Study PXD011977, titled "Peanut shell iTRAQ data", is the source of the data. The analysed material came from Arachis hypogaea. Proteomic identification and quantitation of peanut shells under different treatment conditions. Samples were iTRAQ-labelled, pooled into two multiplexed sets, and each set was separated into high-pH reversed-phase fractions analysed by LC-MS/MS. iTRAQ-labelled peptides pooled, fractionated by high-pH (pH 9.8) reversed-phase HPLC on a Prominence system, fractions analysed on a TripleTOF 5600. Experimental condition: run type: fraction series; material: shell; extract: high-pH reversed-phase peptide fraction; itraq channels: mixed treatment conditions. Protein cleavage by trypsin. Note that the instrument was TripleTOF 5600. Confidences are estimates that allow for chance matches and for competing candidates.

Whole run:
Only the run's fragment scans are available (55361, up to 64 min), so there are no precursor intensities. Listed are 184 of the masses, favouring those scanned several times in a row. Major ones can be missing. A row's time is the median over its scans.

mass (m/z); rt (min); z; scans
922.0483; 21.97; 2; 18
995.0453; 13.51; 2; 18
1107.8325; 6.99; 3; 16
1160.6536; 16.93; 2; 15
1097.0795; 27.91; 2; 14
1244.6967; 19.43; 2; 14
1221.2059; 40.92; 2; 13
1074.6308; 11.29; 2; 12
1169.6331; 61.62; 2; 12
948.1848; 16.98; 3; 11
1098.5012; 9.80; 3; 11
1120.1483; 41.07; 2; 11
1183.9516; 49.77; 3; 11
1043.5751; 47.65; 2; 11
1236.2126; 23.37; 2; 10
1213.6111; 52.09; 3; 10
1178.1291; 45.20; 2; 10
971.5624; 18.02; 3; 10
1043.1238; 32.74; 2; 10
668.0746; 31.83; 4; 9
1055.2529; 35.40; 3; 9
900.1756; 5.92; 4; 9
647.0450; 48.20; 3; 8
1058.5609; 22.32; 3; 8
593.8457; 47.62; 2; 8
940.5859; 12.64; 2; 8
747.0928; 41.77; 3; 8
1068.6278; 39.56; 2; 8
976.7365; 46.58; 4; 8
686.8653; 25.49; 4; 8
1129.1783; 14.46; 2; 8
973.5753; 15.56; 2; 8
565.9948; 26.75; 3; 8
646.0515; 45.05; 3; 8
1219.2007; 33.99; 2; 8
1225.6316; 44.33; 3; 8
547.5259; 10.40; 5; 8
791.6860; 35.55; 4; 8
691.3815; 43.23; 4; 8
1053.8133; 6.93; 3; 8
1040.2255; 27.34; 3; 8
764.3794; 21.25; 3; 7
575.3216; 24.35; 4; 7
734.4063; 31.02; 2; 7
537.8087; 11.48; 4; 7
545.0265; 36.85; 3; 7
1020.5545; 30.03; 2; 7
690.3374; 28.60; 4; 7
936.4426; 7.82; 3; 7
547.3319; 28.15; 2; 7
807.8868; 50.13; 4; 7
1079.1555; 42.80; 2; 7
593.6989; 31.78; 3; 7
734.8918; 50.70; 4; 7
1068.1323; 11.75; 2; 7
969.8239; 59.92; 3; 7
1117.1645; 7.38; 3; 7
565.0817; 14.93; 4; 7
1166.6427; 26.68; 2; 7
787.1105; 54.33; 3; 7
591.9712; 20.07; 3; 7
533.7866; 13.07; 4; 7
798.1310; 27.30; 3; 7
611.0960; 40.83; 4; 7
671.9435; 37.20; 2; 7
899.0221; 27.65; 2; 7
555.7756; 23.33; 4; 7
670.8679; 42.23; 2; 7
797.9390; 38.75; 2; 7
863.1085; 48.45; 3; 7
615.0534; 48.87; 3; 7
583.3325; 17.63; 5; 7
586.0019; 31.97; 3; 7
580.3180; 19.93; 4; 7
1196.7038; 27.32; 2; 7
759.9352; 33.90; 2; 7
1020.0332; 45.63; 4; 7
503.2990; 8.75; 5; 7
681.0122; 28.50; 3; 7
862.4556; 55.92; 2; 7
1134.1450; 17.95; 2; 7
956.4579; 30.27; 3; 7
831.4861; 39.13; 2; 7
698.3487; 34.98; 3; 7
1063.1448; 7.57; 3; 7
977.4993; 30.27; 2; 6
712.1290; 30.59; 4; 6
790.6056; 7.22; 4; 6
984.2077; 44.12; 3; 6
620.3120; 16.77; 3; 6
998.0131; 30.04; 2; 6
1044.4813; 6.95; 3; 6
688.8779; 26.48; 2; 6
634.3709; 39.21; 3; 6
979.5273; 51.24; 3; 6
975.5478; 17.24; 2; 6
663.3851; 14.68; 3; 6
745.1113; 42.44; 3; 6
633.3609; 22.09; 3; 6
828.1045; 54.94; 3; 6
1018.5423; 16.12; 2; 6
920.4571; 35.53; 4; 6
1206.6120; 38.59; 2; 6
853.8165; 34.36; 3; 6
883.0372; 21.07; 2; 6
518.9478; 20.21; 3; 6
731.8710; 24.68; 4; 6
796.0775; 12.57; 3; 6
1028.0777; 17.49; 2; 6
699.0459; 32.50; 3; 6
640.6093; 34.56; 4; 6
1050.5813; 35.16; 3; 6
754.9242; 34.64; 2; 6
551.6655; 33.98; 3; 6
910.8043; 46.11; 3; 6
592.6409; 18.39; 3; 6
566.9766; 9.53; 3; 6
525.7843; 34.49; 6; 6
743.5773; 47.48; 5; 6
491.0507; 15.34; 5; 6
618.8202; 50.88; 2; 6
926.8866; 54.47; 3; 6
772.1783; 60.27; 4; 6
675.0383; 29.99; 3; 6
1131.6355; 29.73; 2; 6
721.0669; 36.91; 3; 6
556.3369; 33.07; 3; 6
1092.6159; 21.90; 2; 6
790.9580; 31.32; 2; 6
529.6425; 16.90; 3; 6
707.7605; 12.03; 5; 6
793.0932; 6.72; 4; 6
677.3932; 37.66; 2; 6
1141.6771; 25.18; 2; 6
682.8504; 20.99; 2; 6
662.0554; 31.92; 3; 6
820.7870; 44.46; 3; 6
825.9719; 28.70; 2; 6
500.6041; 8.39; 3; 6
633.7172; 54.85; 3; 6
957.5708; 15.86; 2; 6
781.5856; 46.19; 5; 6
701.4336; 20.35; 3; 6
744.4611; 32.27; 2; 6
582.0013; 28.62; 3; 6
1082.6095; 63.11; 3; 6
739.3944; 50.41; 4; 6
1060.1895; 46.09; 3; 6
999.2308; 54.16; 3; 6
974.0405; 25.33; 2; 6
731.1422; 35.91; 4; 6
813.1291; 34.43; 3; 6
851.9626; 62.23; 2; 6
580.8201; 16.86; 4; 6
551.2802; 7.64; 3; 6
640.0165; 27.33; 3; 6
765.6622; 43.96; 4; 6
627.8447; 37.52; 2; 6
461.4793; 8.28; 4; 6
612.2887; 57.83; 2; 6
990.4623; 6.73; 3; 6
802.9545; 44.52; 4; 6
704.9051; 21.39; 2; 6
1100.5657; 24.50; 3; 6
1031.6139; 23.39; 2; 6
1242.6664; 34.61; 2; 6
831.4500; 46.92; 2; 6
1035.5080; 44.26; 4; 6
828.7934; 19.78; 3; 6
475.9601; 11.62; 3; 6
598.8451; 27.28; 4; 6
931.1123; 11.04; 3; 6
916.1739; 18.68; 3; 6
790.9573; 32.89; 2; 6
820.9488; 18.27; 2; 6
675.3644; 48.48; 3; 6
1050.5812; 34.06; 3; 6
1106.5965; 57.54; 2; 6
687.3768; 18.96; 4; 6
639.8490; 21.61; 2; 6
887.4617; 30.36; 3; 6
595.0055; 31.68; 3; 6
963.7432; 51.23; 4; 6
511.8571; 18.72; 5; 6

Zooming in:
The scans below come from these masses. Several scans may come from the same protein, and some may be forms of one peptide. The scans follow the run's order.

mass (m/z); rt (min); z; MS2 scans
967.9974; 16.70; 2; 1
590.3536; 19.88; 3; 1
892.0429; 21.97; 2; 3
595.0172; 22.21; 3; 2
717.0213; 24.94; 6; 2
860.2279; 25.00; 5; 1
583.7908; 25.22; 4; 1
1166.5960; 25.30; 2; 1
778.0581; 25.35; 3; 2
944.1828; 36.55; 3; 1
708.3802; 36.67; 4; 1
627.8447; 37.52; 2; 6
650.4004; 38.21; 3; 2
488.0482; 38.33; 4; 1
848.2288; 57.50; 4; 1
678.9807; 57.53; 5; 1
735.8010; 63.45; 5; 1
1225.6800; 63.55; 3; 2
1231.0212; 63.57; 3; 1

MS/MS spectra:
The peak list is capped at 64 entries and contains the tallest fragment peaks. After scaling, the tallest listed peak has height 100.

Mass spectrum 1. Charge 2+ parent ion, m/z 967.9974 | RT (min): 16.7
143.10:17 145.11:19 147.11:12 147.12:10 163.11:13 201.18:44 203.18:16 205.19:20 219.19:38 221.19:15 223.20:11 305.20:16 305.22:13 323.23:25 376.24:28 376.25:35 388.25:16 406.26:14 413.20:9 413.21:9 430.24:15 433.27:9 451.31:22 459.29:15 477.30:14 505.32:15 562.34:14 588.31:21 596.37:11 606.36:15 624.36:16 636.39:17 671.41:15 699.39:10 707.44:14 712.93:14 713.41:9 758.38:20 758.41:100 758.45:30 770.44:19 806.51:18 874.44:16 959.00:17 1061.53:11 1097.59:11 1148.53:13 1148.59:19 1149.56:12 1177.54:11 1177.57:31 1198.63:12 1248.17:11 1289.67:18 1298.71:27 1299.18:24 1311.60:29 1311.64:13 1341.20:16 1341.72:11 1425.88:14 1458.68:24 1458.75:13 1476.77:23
Putative IDs:
1) [iTRAQ8plex]-ATFYSTSDGLGTPTGR [99%]
From: Expansin-like EG45 domain-containing protein (Ahy_B01g053563, A0A445AS24)
What each peak is: 758.41 (y8) | 376.25 (b1) | 1177.57 (b8) | 1311.60 (y13) | 1458.68 (y14) | 588.31 (y6) | 959.00 (prec-H2O^2+) | 624.36 (b3) | 430.24 (y4) | 459.29 (b2-H2O) | 606.36 (b3-H2O) | 477.30 (b2) | 1148.53 (y12) | 596.37 (a3) | 1061.53 (y11) | 413.21 (y4-NH3)

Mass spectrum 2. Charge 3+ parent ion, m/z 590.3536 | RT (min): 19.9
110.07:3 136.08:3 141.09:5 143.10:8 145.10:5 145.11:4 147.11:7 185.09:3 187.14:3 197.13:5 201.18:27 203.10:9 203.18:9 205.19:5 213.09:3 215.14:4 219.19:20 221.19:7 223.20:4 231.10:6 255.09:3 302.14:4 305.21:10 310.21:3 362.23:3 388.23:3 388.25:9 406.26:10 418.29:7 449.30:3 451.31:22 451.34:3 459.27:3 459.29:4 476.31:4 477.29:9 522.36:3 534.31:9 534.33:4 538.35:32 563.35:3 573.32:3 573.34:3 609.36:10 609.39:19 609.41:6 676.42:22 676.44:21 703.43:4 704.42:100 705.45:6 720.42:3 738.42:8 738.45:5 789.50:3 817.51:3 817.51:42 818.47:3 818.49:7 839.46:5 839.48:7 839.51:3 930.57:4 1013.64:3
Putative IDs:
1) [iTRAQ8plex]-TAGGLLLTEASK[iTRAQ8plex] [99%]
From: a variant or close relative of 20 kDa chaperonin, chloroplastic (Ahy_A03g010753, A0A445DND4)
What each peak is: 704.42 (b5) | 817.51 (b6) | 538.35 (y2) | 451.31 (y1) | 609.39 (y3) | 406.26 (b1) | 609.36 (y9-H2O^2+) | 305.21 (intact tag) | 477.29 (b2) | 203.10 (int. TE-CO) | 534.31 (b3) | 738.42 (y4) | 839.48 (y5) | 231.10 (int. TE) | 215.14 (int. LT) | 459.29 (b2-H2O) | 720.42 (y4-H2O) | 573.34 (b4-H2O) | 1013.64 (b8-H2O) | 449.30 (a2)

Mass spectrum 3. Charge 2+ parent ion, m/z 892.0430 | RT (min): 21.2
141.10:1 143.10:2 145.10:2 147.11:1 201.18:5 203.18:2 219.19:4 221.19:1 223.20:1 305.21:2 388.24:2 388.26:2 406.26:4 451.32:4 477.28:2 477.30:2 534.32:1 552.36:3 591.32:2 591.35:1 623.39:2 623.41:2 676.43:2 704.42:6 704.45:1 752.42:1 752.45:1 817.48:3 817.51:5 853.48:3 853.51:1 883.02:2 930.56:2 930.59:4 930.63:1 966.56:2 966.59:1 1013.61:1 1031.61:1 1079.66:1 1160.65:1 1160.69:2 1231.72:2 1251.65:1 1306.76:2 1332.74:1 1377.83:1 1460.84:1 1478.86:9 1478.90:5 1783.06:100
Putative IDs:
1) [iTRAQ8plex]-TAGGLLLTEATK[iTRAQ8plex] [99%]
From: 20 kDa chaperonin, chloroplastic (Ahy_A03g010753, A0A445DND4)
What each peak is: 704.42 (b5) | 817.51 (b6) | 451.32 (y1) | 930.59 (b7) | 406.26 (b1) | 552.36 (y2) | 1231.72 (b10) | 883.02 (prec-H2O^2+) | 477.30 (b2) | 623.41 (y3) | 676.43 (a5) | 1160.69 (b9) | 534.32 (b3) | 591.35 (b4) | 966.59 (y6) | 1377.83 (y11) | 1079.66 (y7) | 853.51 (y5) | 752.45 (y4) | 1332.74 (b11)

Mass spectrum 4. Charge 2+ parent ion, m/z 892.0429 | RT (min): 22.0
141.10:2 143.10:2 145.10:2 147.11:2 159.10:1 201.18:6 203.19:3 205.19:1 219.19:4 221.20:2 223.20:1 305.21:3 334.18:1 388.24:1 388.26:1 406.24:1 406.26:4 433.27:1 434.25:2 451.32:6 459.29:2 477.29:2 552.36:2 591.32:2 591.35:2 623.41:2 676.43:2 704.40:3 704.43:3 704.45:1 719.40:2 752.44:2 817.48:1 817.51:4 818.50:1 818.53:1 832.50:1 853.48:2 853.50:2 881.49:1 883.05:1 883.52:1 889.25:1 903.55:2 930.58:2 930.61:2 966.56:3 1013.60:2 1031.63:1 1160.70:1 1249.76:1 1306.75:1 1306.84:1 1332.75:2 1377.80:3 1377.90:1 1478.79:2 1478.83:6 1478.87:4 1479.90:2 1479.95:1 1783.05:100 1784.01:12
Same precursor as scan 3. Shared peaks include that scan's b7, b9, b11, y1, y2, y3, y4 and y5.
Putative IDs:
1) [iTRAQ8plex]-TAGGLLLTEATK[iTRAQ8plex] [99%]
From: 20 kDa chaperonin, chloroplastic (Ahy_A03g010753, A0A445DND4)
What each peak is: 451.32 (y1) | 406.26 (b1) | 817.51 (b6) | 704.43 (b5) | 305.21 (intact tag) | 623.41 (y3) | 676.43 (a5) | 853.50 (y5) | 752.44 (y4) | 930.61 (b7) | 1332.75 (b11) | 552.36 (y2) | 591.35 (b4) | 459.29 (b2-H2O) | 1031.63 (b8) | 883.52 (prec-NH3^2+) | 1249.76 (y9) | 1160.70 (b9) | 883.05 (prec-H2O^2+)

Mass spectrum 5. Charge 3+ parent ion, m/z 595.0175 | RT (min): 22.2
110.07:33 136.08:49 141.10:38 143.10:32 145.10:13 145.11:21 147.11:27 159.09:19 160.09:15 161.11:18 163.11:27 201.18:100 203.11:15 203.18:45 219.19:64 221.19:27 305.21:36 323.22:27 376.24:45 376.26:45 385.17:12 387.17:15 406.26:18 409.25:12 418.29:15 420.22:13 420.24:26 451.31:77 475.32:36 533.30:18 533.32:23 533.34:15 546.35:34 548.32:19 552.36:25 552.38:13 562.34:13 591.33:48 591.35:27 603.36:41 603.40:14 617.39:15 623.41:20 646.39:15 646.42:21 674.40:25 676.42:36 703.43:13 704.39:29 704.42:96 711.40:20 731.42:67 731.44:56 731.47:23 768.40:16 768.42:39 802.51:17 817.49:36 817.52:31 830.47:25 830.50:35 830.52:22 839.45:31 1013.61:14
Same neutral mass as scan 4, in a different charge state and at about the same time. The peaks in common include that scan's b1, b4, b5, b6, y1, y2 and y3.
Putative IDs:
1) [iTRAQ8plex]-TAGGLLLTEATK[iTRAQ8plex] [99%]
From: 20 kDa chaperonin, chloroplastic (Ahy_A03g010753, A0A445DND4)
What each peak is: 704.42 (b5) | 451.31 (y1) | 305.21 (intact tag) | 676.42 (a5) | 817.52 (b6) | 591.35 (b4) | 552.36 (y2) | 623.41 (y3) | 406.26 (b1)

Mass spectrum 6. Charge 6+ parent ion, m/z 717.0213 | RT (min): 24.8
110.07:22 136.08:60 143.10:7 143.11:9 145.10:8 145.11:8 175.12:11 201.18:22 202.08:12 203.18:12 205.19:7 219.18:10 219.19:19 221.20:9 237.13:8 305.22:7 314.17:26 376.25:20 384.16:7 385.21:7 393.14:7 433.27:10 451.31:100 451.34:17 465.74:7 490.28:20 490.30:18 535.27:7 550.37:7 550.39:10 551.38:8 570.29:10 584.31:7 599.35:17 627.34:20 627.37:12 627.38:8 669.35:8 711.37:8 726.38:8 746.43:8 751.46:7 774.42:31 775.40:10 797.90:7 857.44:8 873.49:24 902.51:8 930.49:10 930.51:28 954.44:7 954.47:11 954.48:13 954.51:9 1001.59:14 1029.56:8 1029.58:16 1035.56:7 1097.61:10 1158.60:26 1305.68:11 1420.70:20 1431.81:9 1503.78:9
Putative IDs:
1) [iTRAQ8plex]-GAGHFVGVEFDTYSNSEYNDPPTHHVGIDVNSVK[iTRAQ8plex] [90%]
From: Legume lectin domain-containing protein (Ahy_A09g041436, A0A445BCS4)
What each peak is: 451.31 (y1) | 136.08 (imm Y) | 774.42 (b5) | 930.51 (b7) | 314.17 (b4^2+) | 1158.60 (b9) | 873.49 (b6) | 110.07 (imm H) | 1420.70 (b11) | 490.28 (b3) | 627.34 (b4) | 599.35 (a4) | 1029.58 (b8) | 202.08 (int. SN) | 1305.68 (b10) | 550.39 (y2) | 433.27 (b2) | 1503.78 (b12-H2O) | 902.51 (y14^2+) | 751.46 (y4)

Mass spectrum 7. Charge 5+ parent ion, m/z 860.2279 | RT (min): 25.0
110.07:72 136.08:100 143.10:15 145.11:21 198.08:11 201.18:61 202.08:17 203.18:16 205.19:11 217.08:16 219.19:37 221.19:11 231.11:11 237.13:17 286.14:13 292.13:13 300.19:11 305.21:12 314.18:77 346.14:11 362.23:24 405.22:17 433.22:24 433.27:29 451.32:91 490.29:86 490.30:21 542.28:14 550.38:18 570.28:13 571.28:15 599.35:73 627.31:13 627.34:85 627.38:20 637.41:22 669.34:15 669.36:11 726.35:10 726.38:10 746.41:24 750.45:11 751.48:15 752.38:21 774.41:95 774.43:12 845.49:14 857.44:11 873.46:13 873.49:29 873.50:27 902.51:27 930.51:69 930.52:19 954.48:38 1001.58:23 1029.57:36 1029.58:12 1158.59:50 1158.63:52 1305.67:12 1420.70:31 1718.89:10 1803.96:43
Same neutral mass as scan 6, in a different charge state and at about the same time. Recurring here: that scan's b6, b7, b8, b10, b11, y1, y2 and y14^2+.
Putative IDs:
1) [iTRAQ8plex]-GAGHFVGVEFDTYSNSEYNDPPTHHVGIDVNSVK[iTRAQ8plex] [90%]
From: Legume lectin domain-containing protein (Ahy_A09g041436, A0A445BCS4)
What each peak is: 136.08 (imm Y) | 774.41 (b5) | 451.32 (y1) | 490.29 (b3) | 627.34 (b4) | 314.18 (b4^2+) | 599.35 (a4) | 110.07 (imm H) | 930.51 (b7) | 1158.63 (b9) | 1803.96 (y14) | 1420.70 (b11) | 433.27 (b2) | 873.49 (b6) | 902.51 (y14^2+) | 362.23 (b1) | 746.41 (y11-NH3^2+) | 1001.58 (a8) | 637.41 (y3) | 752.38 (b12-H2O^2+) | 550.38 (y2) | 202.08 (int. SN) | 217.08 (int. DT) | 286.14 (int. GVE) | 570.28 (int. PPTHH) | 305.21 (intact tag) | 1305.67 (b10) | 1029.58 (b8)

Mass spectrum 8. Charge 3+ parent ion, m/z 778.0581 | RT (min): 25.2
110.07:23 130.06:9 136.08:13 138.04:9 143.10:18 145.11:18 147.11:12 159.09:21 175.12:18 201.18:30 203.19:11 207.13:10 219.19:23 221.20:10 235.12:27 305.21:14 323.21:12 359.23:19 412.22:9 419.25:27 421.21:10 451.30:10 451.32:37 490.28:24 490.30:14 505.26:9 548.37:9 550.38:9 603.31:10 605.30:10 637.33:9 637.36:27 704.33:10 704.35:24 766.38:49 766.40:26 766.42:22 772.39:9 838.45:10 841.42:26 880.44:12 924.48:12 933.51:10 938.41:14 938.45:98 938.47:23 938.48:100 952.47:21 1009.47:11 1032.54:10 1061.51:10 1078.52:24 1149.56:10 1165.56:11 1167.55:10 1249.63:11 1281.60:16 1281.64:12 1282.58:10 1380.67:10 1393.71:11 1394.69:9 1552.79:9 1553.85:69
Putative IDs:
1) [iTRAQ8plex]-NAFEWGSANIPHTEDAIR [99%]
From: folate gamma-glutamyl hydrolase (Ahy_B08g092264, A0A444Y3F7)
What each peak is: 419.25 (b1) | 637.36 (b3) | 841.42 (y7) | 766.40 (b4) | 1078.52 (b7-H2O) | 704.35 (y6) | 110.07 (imm H) | 938.47 (y8) | 159.09 (imm W) | 952.47 (b5) | 359.23 (y3) | 175.12 (y1) | 1281.60 (b9) | 490.30 (b2) | 305.21 (intact tag) | 924.48 (a5) | 421.21 (y7^2+) | 1380.67 (y13) | 1149.56 (b8-H2O) | 603.31 (y5) | 1167.55 (b8) | 1394.69 (b10) | 772.39 (prec-NH3^3+)

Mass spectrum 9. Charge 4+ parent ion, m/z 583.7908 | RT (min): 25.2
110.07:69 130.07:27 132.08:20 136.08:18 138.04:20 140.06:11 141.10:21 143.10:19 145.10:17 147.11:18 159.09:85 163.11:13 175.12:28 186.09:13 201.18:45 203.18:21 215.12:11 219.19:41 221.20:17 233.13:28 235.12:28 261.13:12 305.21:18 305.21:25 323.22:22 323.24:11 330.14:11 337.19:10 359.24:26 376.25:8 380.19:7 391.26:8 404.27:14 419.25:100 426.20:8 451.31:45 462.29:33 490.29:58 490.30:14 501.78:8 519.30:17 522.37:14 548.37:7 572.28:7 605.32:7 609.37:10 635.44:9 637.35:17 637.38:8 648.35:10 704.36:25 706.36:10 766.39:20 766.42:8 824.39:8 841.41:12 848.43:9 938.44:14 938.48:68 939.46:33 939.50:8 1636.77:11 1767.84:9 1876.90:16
Same neutral mass as scan 8, at another charge and at about the same time. Recurring here: that scan's b2, b3, b4, y1, y3, y6, y7 and y8.
Putative IDs:
1) [iTRAQ8plex]-NAFEWGSANIPHTEDAIR [99%]
From: folate gamma-glutamyl hydrolase (Ahy_B08g092264, A0A444Y3F7)
What each peak is: 419.25 (b1) | 159.09 (imm W) | 110.07 (imm H) | 938.48 (y8) | 490.29 (b2) | 462.29 (a2) | 175.12 (y1) | 235.12 (int. PH) | 359.24 (y3) | 704.36 (y6) | 305.21 (intact tag) | 766.39 (b4) | 637.35 (b3) | 186.09 (int. AN) | 841.41 (y7) | 609.37 (a3) | 391.26 (a1) | 824.39 (y7-NH3)

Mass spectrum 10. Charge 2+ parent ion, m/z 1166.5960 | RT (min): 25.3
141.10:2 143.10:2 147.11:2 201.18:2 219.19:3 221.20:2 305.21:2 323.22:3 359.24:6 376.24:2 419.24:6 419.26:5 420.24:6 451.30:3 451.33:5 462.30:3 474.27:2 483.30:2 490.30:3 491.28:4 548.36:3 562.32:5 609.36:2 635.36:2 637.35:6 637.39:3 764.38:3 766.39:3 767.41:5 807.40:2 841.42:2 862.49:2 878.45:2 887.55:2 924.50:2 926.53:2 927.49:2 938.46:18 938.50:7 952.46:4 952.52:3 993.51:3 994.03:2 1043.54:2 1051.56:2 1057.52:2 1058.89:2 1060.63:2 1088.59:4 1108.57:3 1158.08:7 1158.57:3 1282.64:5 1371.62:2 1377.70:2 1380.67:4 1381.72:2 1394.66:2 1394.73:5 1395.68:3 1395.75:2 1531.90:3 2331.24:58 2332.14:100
Same neutral mass as scan 8, in a different charge state and at about the same time. Shared peaks include scan 8's b3, y3, y7, y8 and y13.
Putative IDs:
1) [iTRAQ8plex]-NAFEWGSANIPHTEDAIR [90%]
From: folate gamma-glutamyl hydrolase (Ahy_B08g092264, A0A444Y3F7)
What each peak is: 938.46 (y8) | 1158.08 (prec-NH3^2+) | 359.24 (y3) | 637.35 (b3) | 419.26 (b1) | 1394.73 (b10) | 1380.67 (y13) | 462.30 (a2) | 1051.56 (y9) | 609.36 (a3) | 841.42 (y7) | 305.21 (intact tag) | 1377.70 (b10-NH3) | 474.27 (y4)

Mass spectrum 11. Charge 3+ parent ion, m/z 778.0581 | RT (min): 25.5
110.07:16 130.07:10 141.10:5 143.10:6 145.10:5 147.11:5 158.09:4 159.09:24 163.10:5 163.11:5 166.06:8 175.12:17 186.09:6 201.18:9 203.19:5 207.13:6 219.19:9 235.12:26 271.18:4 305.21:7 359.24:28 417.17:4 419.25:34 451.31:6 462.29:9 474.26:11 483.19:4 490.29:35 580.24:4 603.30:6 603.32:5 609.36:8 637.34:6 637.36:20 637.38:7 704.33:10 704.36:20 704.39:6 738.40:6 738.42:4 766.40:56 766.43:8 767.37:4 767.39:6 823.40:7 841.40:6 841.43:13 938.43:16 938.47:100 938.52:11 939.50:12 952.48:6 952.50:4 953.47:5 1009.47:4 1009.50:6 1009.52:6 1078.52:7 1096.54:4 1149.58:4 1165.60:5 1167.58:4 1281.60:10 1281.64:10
The same precursor as scan 8 and at about the same time. Recurring here: that scan's b5, b9, y1, y3, y5, y6, y7 and y8.
Putative IDs:
1) [iTRAQ8plex]-NAFEWGSANIPHTEDAIR [99%]
From: folate gamma-glutamyl hydrolase (Ahy_B08g092264, A0A444Y3F7)
What each peak is: 938.47 (y8) | 766.40 (b4) | 490.29 (b2) | 419.25 (b1) | 359.24 (y3) | 235.12 (int. PH) | 159.09 (imm W) | 637.36 (b3) | 704.36 (y6) | 175.12 (y1) | 110.07 (imm H) | 841.43 (y7) | 474.26 (y4) | 1281.60 (b9) | 462.29 (a2) | 609.36 (a3) | 1078.52 (b7-H2O) | 823.40 (y7-H2O) | 305.21 (intact tag) | 952.48 (b5) | 207.13 (int. PH-CO) | 1009.50 (b6) | 186.09 (int. AN) | 1165.60 (y10) | 603.32 (y5) | 271.18 (y2-NH3) | 1096.54 (b7) | 1167.58 (b8) | 1149.58 (b8-H2O) | 158.09 (y1-NH3)

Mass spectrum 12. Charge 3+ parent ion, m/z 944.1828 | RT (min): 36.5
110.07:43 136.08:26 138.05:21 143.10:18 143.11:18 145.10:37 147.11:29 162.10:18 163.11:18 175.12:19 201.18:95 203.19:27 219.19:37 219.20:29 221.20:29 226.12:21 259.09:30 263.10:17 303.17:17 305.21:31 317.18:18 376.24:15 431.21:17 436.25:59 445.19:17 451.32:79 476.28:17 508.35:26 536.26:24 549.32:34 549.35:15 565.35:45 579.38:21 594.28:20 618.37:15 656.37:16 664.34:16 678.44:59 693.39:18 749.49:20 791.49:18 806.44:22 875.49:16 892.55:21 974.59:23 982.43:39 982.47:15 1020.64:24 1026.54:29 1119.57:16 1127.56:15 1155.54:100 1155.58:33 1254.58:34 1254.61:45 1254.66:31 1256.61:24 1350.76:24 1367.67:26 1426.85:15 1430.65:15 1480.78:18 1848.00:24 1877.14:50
Putative IDs:
1) [iTRAQ8plex]-MISTSSDEVIITNDGATILNK[iTRAQ8plex] [90%]
From: T-complex protein 1 subunit delta (Ahy_B03g062418, A0A444ZUB2)
What each peak is: 1155.54 (b8) | 451.32 (y1) | 436.25 (b1) | 678.44 (y3) | 565.35 (y2) | 1254.61 (b9) | 305.21 (intact tag) | 1020.64 (y7) | 1350.76 (y10) | 806.44 (b5-H2O) | 1480.78 (b11)

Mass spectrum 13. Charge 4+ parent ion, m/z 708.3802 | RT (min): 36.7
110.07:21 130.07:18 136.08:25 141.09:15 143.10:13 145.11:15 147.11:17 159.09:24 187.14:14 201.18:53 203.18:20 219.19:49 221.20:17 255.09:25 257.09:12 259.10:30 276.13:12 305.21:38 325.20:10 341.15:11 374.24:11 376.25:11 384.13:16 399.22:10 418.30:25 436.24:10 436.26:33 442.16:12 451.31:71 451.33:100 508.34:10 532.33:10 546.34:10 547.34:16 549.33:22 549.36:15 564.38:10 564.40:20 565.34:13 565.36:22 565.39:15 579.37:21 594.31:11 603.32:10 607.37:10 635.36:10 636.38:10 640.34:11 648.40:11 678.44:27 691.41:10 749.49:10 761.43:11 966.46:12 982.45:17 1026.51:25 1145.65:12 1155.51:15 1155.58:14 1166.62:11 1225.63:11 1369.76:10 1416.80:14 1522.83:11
Same neutral mass as scan 12, at another charge and at about the same time. Shared peaks include that scan's b1, y1, y2 and y3.
Putative IDs:
1) [iTRAQ8plex]-MISTSSDEVIITNDGATILNK[iTRAQ8plex] [90%]
From: T-complex protein 1 subunit delta (Ahy_B03g062418, A0A444ZUB2)
What each peak is: 451.33 (y1) | 305.21 (intact tag) | 436.26 (b1) | 678.44 (y3) | 1026.51 (b7) | 565.36 (y2) | 549.33 (b2) | 636.38 (b3)

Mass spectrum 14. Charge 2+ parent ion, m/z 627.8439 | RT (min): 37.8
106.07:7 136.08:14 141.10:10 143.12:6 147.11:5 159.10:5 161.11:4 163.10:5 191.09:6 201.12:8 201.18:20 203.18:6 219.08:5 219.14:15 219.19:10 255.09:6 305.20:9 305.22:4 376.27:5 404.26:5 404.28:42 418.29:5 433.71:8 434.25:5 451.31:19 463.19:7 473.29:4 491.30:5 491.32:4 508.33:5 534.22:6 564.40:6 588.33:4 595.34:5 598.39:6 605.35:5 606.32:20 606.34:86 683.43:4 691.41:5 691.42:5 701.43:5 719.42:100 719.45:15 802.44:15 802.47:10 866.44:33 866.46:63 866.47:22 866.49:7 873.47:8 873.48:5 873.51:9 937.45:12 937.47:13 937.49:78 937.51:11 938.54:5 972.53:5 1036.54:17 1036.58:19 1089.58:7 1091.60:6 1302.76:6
Putative IDs:
1) [iTRAQ8plex]-VSDIM[Oxidation]AVLS [99%]
From: 20 kDa chaperonin, chloroplastic (Ahy_A03g010753, A0A445DND4)
What each peak is: 719.42 (b4) | 606.34 (b3) | 937.49 (b6) | 866.46 (b5) | 404.28 (b1) | 1036.58 (b7) | 219.14 (y2) | 201.12 (y2-H2O) | 463.19 (int. SDIM[Oxidation]) | 588.33 (b3-H2O) | 491.32 (b2)

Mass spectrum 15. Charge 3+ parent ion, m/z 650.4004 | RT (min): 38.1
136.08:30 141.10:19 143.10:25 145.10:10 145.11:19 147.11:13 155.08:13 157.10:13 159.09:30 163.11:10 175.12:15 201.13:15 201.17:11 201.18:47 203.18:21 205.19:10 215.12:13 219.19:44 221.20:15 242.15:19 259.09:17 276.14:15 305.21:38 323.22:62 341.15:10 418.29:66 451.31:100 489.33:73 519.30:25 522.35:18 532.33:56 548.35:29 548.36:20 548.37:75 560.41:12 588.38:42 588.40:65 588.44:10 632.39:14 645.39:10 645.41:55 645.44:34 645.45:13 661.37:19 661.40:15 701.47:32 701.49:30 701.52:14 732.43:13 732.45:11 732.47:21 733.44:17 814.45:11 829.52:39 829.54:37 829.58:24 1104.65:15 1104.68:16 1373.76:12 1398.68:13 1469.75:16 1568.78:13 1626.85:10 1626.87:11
Putative IDs:
1) [iTRAQ8plex]-IAVIQFQISPPK[iTRAQ8plex] [99%]
From: T-complex protein 1 subunit delta (Ahy_B03g062418, A0A444ZUB2)
What each peak is: 451.31 (y1) | 548.37 (y2) | 489.33 (b2) | 418.29 (b1) | 588.40 (b3) | 323.22 (y3^2+) | 645.41 (y3) | 305.21 (intact tag) | 829.54 (b5) | 701.49 (b4) | 1104.68 (b7) | 560.41 (a3) | 732.45 (y4)

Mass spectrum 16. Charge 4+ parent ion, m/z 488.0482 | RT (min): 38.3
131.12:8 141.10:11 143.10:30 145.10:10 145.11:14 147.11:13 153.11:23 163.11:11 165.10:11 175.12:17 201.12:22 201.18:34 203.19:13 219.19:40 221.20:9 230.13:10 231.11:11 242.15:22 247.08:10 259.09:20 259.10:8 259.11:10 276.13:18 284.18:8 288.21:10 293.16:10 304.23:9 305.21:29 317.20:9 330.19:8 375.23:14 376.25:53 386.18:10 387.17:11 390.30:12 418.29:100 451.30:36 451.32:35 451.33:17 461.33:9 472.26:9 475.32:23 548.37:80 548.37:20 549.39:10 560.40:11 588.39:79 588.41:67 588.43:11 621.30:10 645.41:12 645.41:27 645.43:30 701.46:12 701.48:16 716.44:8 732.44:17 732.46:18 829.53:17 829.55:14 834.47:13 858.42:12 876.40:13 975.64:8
Same neutral mass as scan 15, at another charge and at about the same time. Recurring here: that scan's b3, b4, b5, y1, y2, y3 and y4.
Putative IDs:
1) [iTRAQ8plex]-IAVIQFQISPPK[iTRAQ8plex] [99%]
From: T-complex protein 1 subunit delta (Ahy_B03g062418, A0A444ZUB2)
What each peak is: 588.41 (b3) | 451.32 (y1) | 645.43 (y3) | 548.37 (y2) | 732.46 (y4) | 701.48 (b4) | 829.55 (b5) | 390.30 (a1)

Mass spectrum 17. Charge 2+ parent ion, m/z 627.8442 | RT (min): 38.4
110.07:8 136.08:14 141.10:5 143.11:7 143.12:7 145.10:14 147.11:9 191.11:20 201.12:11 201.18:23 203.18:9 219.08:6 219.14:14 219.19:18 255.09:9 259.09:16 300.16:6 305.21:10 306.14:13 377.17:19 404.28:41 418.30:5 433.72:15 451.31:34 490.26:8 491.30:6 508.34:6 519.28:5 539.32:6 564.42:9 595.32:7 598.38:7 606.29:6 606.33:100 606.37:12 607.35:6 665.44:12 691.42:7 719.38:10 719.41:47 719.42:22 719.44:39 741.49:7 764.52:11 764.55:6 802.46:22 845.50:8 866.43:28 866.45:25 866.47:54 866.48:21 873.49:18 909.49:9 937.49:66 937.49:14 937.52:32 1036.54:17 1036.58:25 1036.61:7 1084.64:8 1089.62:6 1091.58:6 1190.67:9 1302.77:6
Same precursor as scan 14. The peaks in common include scan 14's b1, b3, b4, b5, b6, b7 and y2.
Putative IDs:
1) [iTRAQ8plex]-VSDIM[Oxidation]AVLS [99%]
From: 20 kDa chaperonin, chloroplastic (Ahy_A03g010753, A0A445DND4)
What each peak is: 606.33 (b3) | 866.47 (b5) | 404.28 (b1) | 1036.58 (b7) | 719.42 (b4) | 802.46 (b5-CH4SO) | 873.49 (b6-CH4SO) | 219.14 (y2) | 937.49 (b6) | 201.12 (y2-H2O) | 305.21 (intact tag)

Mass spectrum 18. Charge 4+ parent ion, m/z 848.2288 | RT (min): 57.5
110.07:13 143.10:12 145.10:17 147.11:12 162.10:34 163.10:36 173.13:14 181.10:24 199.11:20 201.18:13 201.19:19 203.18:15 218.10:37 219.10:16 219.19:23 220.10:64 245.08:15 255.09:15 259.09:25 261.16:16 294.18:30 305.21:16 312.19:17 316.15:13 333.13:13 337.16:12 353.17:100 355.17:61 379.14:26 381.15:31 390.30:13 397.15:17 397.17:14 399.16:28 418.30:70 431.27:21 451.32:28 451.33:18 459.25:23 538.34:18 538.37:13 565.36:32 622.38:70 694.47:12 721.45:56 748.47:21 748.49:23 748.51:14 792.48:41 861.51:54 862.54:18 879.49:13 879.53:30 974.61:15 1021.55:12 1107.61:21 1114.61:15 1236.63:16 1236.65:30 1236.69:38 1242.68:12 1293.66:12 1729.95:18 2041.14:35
Putative IDs:
1) [iTRAQ8plex]-LFGVASIDEIPTLFVLQQHDNPLSK[iTRAQ8plex] [99%]
From: Protein transport protein Sec24-like (Ahy_A09g041941, A0A445BEB2)
What each peak is: 418.30 (b1) | 622.38 (b3) | 721.45 (b4) | 861.51 (b6-H2O) | 792.48 (b5) | 1236.69 (b9) | 2041.14 (y15) | 565.36 (b2) | 381.15 (int. QHD) | 879.53 (b6) | 451.32 (y1) | 748.49 (y4) | 1107.61 (b8) | 1729.95 (y12) | 862.54 (y5) | 305.21 (intact tag) | 261.16 (y2-NH3^2+) | 974.61 (b7-H2O) | 1114.61 (y7) | 390.30 (a1) | 110.07 (imm H) | 1242.68 (y8)

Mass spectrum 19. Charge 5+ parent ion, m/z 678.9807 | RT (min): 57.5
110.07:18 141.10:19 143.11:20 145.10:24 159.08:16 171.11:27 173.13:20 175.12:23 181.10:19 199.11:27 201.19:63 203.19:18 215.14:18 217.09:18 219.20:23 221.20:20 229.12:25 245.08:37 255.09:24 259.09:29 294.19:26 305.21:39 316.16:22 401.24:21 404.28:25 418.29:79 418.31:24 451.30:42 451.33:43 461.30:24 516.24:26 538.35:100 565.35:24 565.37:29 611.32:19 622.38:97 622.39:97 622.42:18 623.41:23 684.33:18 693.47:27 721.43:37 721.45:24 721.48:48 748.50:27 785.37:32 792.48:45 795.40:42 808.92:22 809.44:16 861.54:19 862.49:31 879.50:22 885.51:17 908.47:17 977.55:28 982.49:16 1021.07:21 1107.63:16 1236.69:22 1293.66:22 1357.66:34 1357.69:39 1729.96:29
Putative IDs:
1) [iTRAQ8plex]-LFGVASIDEIPTLFVLQQHDNPLSK[iTRAQ8plex] via the M+1 peak [98%]
From: Protein transport protein Sec24-like (Ahy_A09g041941, A0A445BEB2)
What each peak is: 538.35 (y2) | 622.39 (b3) | 418.29 (b1) | 792.48 (b5) | 305.21 (intact tag) | 1729.96 (y12) | 565.37 (b2) | 977.55 (y6) | 748.50 (y4) | 721.45 (b4) | 1236.69 (b9) | 1021.07 (y15^2+) | 110.07 (imm H) | 1107.63 (b8)

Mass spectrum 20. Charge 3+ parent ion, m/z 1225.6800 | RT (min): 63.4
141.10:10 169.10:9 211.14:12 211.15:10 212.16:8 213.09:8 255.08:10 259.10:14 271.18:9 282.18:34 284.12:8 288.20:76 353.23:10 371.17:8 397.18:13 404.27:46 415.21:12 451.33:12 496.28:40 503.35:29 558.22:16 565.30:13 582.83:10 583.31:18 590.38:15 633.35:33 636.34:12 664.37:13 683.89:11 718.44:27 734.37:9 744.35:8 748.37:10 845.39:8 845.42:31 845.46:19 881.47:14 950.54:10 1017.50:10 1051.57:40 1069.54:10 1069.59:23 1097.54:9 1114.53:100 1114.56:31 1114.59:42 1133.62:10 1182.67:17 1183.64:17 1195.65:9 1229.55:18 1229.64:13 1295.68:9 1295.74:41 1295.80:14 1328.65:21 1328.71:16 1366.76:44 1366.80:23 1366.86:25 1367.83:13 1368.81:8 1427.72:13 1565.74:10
Putative IDs:
1) [iTRAQ8plex]-VVSQYSTLLAPLAVDSVLSVVDPATPDMVDLR [99%]
From: T-complex protein 1 subunit delta (Ahy_B03g062418, A0A444ZUB2)
What each peak is: 288.20 (y2) | 404.27 (b1) | 1295.74 (b9) | 1051.57 (b7-H2O) | 496.28 (int. PLAVD) | 282.18 (int. LAP) | 633.35 (y5) | 1114.56 (y10) | 845.42 (y7) | 503.35 (b2) | 718.44 (b4) | 1366.80 (b10) | 1069.59 (b7) | 1328.65 (y12) | 583.31 (int. PLAVDS) | 1182.67 (b8) | 590.38 (b3) | 1427.72 (y13) | 748.37 (y6) | 1017.50 (y9) | 950.54 (b6-H2O) | 271.18 (y2-NH3) | 1097.54 (y10-NH3) | 213.09 (int. DP)

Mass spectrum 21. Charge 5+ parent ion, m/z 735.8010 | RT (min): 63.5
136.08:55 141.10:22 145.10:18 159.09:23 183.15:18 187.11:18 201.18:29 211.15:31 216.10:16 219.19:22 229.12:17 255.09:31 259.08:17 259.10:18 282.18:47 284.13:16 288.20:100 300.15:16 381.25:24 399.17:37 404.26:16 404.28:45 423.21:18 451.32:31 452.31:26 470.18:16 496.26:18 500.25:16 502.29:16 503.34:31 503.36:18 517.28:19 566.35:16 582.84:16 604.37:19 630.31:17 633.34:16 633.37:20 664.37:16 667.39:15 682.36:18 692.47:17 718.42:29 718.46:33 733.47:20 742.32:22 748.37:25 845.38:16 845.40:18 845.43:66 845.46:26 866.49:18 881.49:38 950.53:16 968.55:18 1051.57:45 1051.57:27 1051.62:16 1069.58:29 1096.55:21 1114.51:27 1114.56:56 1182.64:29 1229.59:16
The same neutral mass as scan 20, at another charge and at about the same time. The peaks in common include that scan's b1, b2, b7, y2, y5, y6, y7 and y10.
Putative IDs:
1) [iTRAQ8plex]-VVSQYSTLLAPLAVDSVLSVVDPATPDMVDLR [90%]
From: T-complex protein 1 subunit delta (Ahy_B03g062418, A0A444ZUB2)
What each peak is: 288.20 (y2) | 845.43 (y7) | 1114.56 (y10) | 136.08 (imm Y) | 404.28 (b1) | 881.49 (b5) | 503.34 (b2) | 1182.64 (b8) | 1069.58 (b7) | 1051.57 (b7-H2O) | 748.37 (y6) | 381.25 (int. PLAV) | 1096.55 (y10-H2O) | 423.21 (y7^2+) | 968.55 (b6) | 633.34 (y5) | 950.53 (b6-H2O) | 1229.59 (y11) | 502.29 (y4) | 500.25 (y9-H2O^2+)

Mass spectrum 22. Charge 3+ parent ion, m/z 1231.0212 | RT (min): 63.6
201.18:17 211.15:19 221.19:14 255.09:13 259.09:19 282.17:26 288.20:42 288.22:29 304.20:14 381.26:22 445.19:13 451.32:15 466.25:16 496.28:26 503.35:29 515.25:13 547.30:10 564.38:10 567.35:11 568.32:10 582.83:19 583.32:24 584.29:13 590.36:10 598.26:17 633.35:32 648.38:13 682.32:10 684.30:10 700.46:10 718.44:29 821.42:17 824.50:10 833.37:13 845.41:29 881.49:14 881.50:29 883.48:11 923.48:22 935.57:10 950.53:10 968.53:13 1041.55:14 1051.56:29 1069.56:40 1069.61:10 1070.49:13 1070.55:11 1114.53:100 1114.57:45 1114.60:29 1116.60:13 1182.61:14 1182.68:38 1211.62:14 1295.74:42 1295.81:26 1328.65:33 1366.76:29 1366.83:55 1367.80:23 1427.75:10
Relative to scan 20, this peptide measures about 16.02 Da heavier. Shared peaks include that scan's b2, b4, b8, b9, y5, y7, y10 and y12.
Putative IDs:
1) [iTRAQ8plex]-VVSQYSTLLAP[Oxidation]LAVDSVLSVVDPATPDMVDLR [90%]
From: T-complex protein 1 subunit delta (Ahy_B03g062418, A0A444ZUB2)
What each peak is: 1114.57 (y10) | 1295.74 (b9) | 1182.68 (b8) | 1328.65 (y12) | 633.35 (y5) | 503.35 (b2) | 881.50 (b5) | 845.41 (y7) | 718.44 (b4) | 1051.56 (b7-H2O) | 1041.55 (y20-NH3^2+) | 968.53 (b6) | 950.53 (b6-H2O)

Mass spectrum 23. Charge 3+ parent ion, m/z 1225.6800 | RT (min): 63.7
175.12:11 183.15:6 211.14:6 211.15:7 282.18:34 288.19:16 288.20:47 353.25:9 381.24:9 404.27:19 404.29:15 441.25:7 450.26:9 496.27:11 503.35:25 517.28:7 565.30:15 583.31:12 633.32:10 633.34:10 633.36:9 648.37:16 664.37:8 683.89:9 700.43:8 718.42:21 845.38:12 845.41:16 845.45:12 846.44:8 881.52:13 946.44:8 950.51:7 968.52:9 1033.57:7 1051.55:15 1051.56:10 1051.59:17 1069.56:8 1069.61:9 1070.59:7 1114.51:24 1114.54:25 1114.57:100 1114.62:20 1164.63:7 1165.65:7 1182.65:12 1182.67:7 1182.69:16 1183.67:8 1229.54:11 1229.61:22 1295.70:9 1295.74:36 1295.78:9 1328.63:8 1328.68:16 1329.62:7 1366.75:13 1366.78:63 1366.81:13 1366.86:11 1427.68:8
The same precursor as scan 20 and at about the same time. Shared peaks include scan 20's b8, b9, b10, y2, y5, y7, y10 and y12.
Putative IDs:
1) [iTRAQ8plex]-VVSQYSTLLAPLAVDSVLSVVDPATPDMVDLR [90%]
From: T-complex protein 1 subunit delta (Ahy_B03g062418, A0A444ZUB2)
What each peak is: 1114.57 (y10) | 1366.78 (b10) | 288.20 (y2) | 1295.74 (b9) | 282.18 (int. LAP) | 503.35 (b2) | 1229.61 (y11) | 845.41 (y7) | 175.12 (y1) | 633.34 (y5) | 1051.56 (b7-H2O) | 968.52 (b6) | 700.43 (b4-H2O) | 1183.67 (b8 isotope) | 1328.63 (y12) | 1165.65 (b8-NH3) | 950.51 (b6-H2O) | 1182.67 (b8)

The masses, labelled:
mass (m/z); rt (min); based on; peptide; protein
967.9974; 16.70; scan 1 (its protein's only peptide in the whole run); [iTRAQ8plex]-ATFYSTSDGLGTPTGR; Expansin-like EG45 domain-containing protein (A0A445AS24) (rests on one peptide)
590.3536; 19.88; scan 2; [iTRAQ8plex]-TAGGLLLTEASK[iTRAQ8plex]; a variant or close relative of 20 kDa chaperonin, chloroplastic (A0A445DND4)
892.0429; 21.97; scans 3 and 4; [iTRAQ8plex]-TAGGLLLTEATK[iTRAQ8plex]; 20 kDa chaperonin, chloroplastic (A0A445DND4)
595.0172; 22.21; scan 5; [iTRAQ8plex]-TAGGLLLTEATK[iTRAQ8plex]; 20 kDa chaperonin, chloroplastic (A0A445DND4)
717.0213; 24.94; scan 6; [iTRAQ8plex]-GAGHFVGVEFDTYSNSEYNDPPTHHVGIDVNSVK[iTRAQ8plex]; Legume lectin domain-containing protein (A0A445BCS4)
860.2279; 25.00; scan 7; [iTRAQ8plex]-GAGHFVGVEFDTYSNSEYNDPPTHHVGIDVNSVK[iTRAQ8plex]; Legume lectin domain-containing protein (A0A445BCS4)
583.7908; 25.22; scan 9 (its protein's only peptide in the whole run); [iTRAQ8plex]-NAFEWGSANIPHTEDAIR; folate gamma-glutamyl hydrolase (A0A444Y3F7) (rests on one peptide)
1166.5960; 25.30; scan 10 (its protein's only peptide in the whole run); [iTRAQ8plex]-NAFEWGSANIPHTEDAIR; folate gamma-glutamyl hydrolase (A0A444Y3F7) (rests on one peptide)
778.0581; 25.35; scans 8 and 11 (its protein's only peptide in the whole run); [iTRAQ8plex]-NAFEWGSANIPHTEDAIR; folate gamma-glutamyl hydrolase (A0A444Y3F7) (rests on one peptide)
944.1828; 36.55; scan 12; [iTRAQ8plex]-MISTSSDEVIITNDGATILNK[iTRAQ8plex]; T-complex protein 1 subunit delta (A0A444ZUB2)
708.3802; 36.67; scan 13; [iTRAQ8plex]-MISTSSDEVIITNDGATILNK[iTRAQ8plex]; T-complex protein 1 subunit delta (A0A444ZUB2)
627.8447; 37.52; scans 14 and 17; [iTRAQ8plex]-VSDIM[Oxidation]AVLS; 20 kDa chaperonin, chloroplastic (A0A445DND4)
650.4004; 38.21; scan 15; [iTRAQ8plex]-IAVIQFQISPPK[iTRAQ8plex]; T-complex protein 1 subunit delta (A0A444ZUB2)
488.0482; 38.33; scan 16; [iTRAQ8plex]-IAVIQFQISPPK[iTRAQ8plex]; T-complex protein 1 subunit delta (A0A444ZUB2)
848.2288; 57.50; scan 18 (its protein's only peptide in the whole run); [iTRAQ8plex]-LFGVASIDEIPTLFVLQQHDNPLSK[iTRAQ8plex]; Protein transport protein Sec24-like (A0A445BEB2) (rests on one peptide)
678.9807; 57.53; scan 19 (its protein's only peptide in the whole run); [iTRAQ8plex]-LFGVASIDEIPTLFVLQQHDNPLSK[iTRAQ8plex] via the M+1 peak; Protein transport protein Sec24-like (A0A445BEB2) (rests on one peptide)
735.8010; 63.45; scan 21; [iTRAQ8plex]-VVSQYSTLLAPLAVDSVLSVVDPATPDMVDLR; T-complex protein 1 subunit delta (A0A444ZUB2)
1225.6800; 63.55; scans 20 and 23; [iTRAQ8plex]-VVSQYSTLLAPLAVDSVLSVVDPATPDMVDLR; T-complex protein 1 subunit delta (A0A444ZUB2)
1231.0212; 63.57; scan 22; [iTRAQ8plex]-VVSQYSTLLAP[Oxidation]LAVDSVLSVVDPATPDMVDLR; T-complex protein 1 subunit delta (A0A444ZUB2)

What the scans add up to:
- Scans 2, 3, 4, 5, 14 and 17: 3 peptides of 20 kDa chaperonin, chloroplastic (Ahy_A03g010753, A0A445DND4) or of its close relatives.
- Scans 12, 13, 15, 16, 20, 21, 22 and 23: 3 peptides of T-complex protein 1 subunit delta (Ahy_B03g062418, A0A444ZUB2). These scans cover residues 54-74, 169-200 and 242-253 of its 534 residues.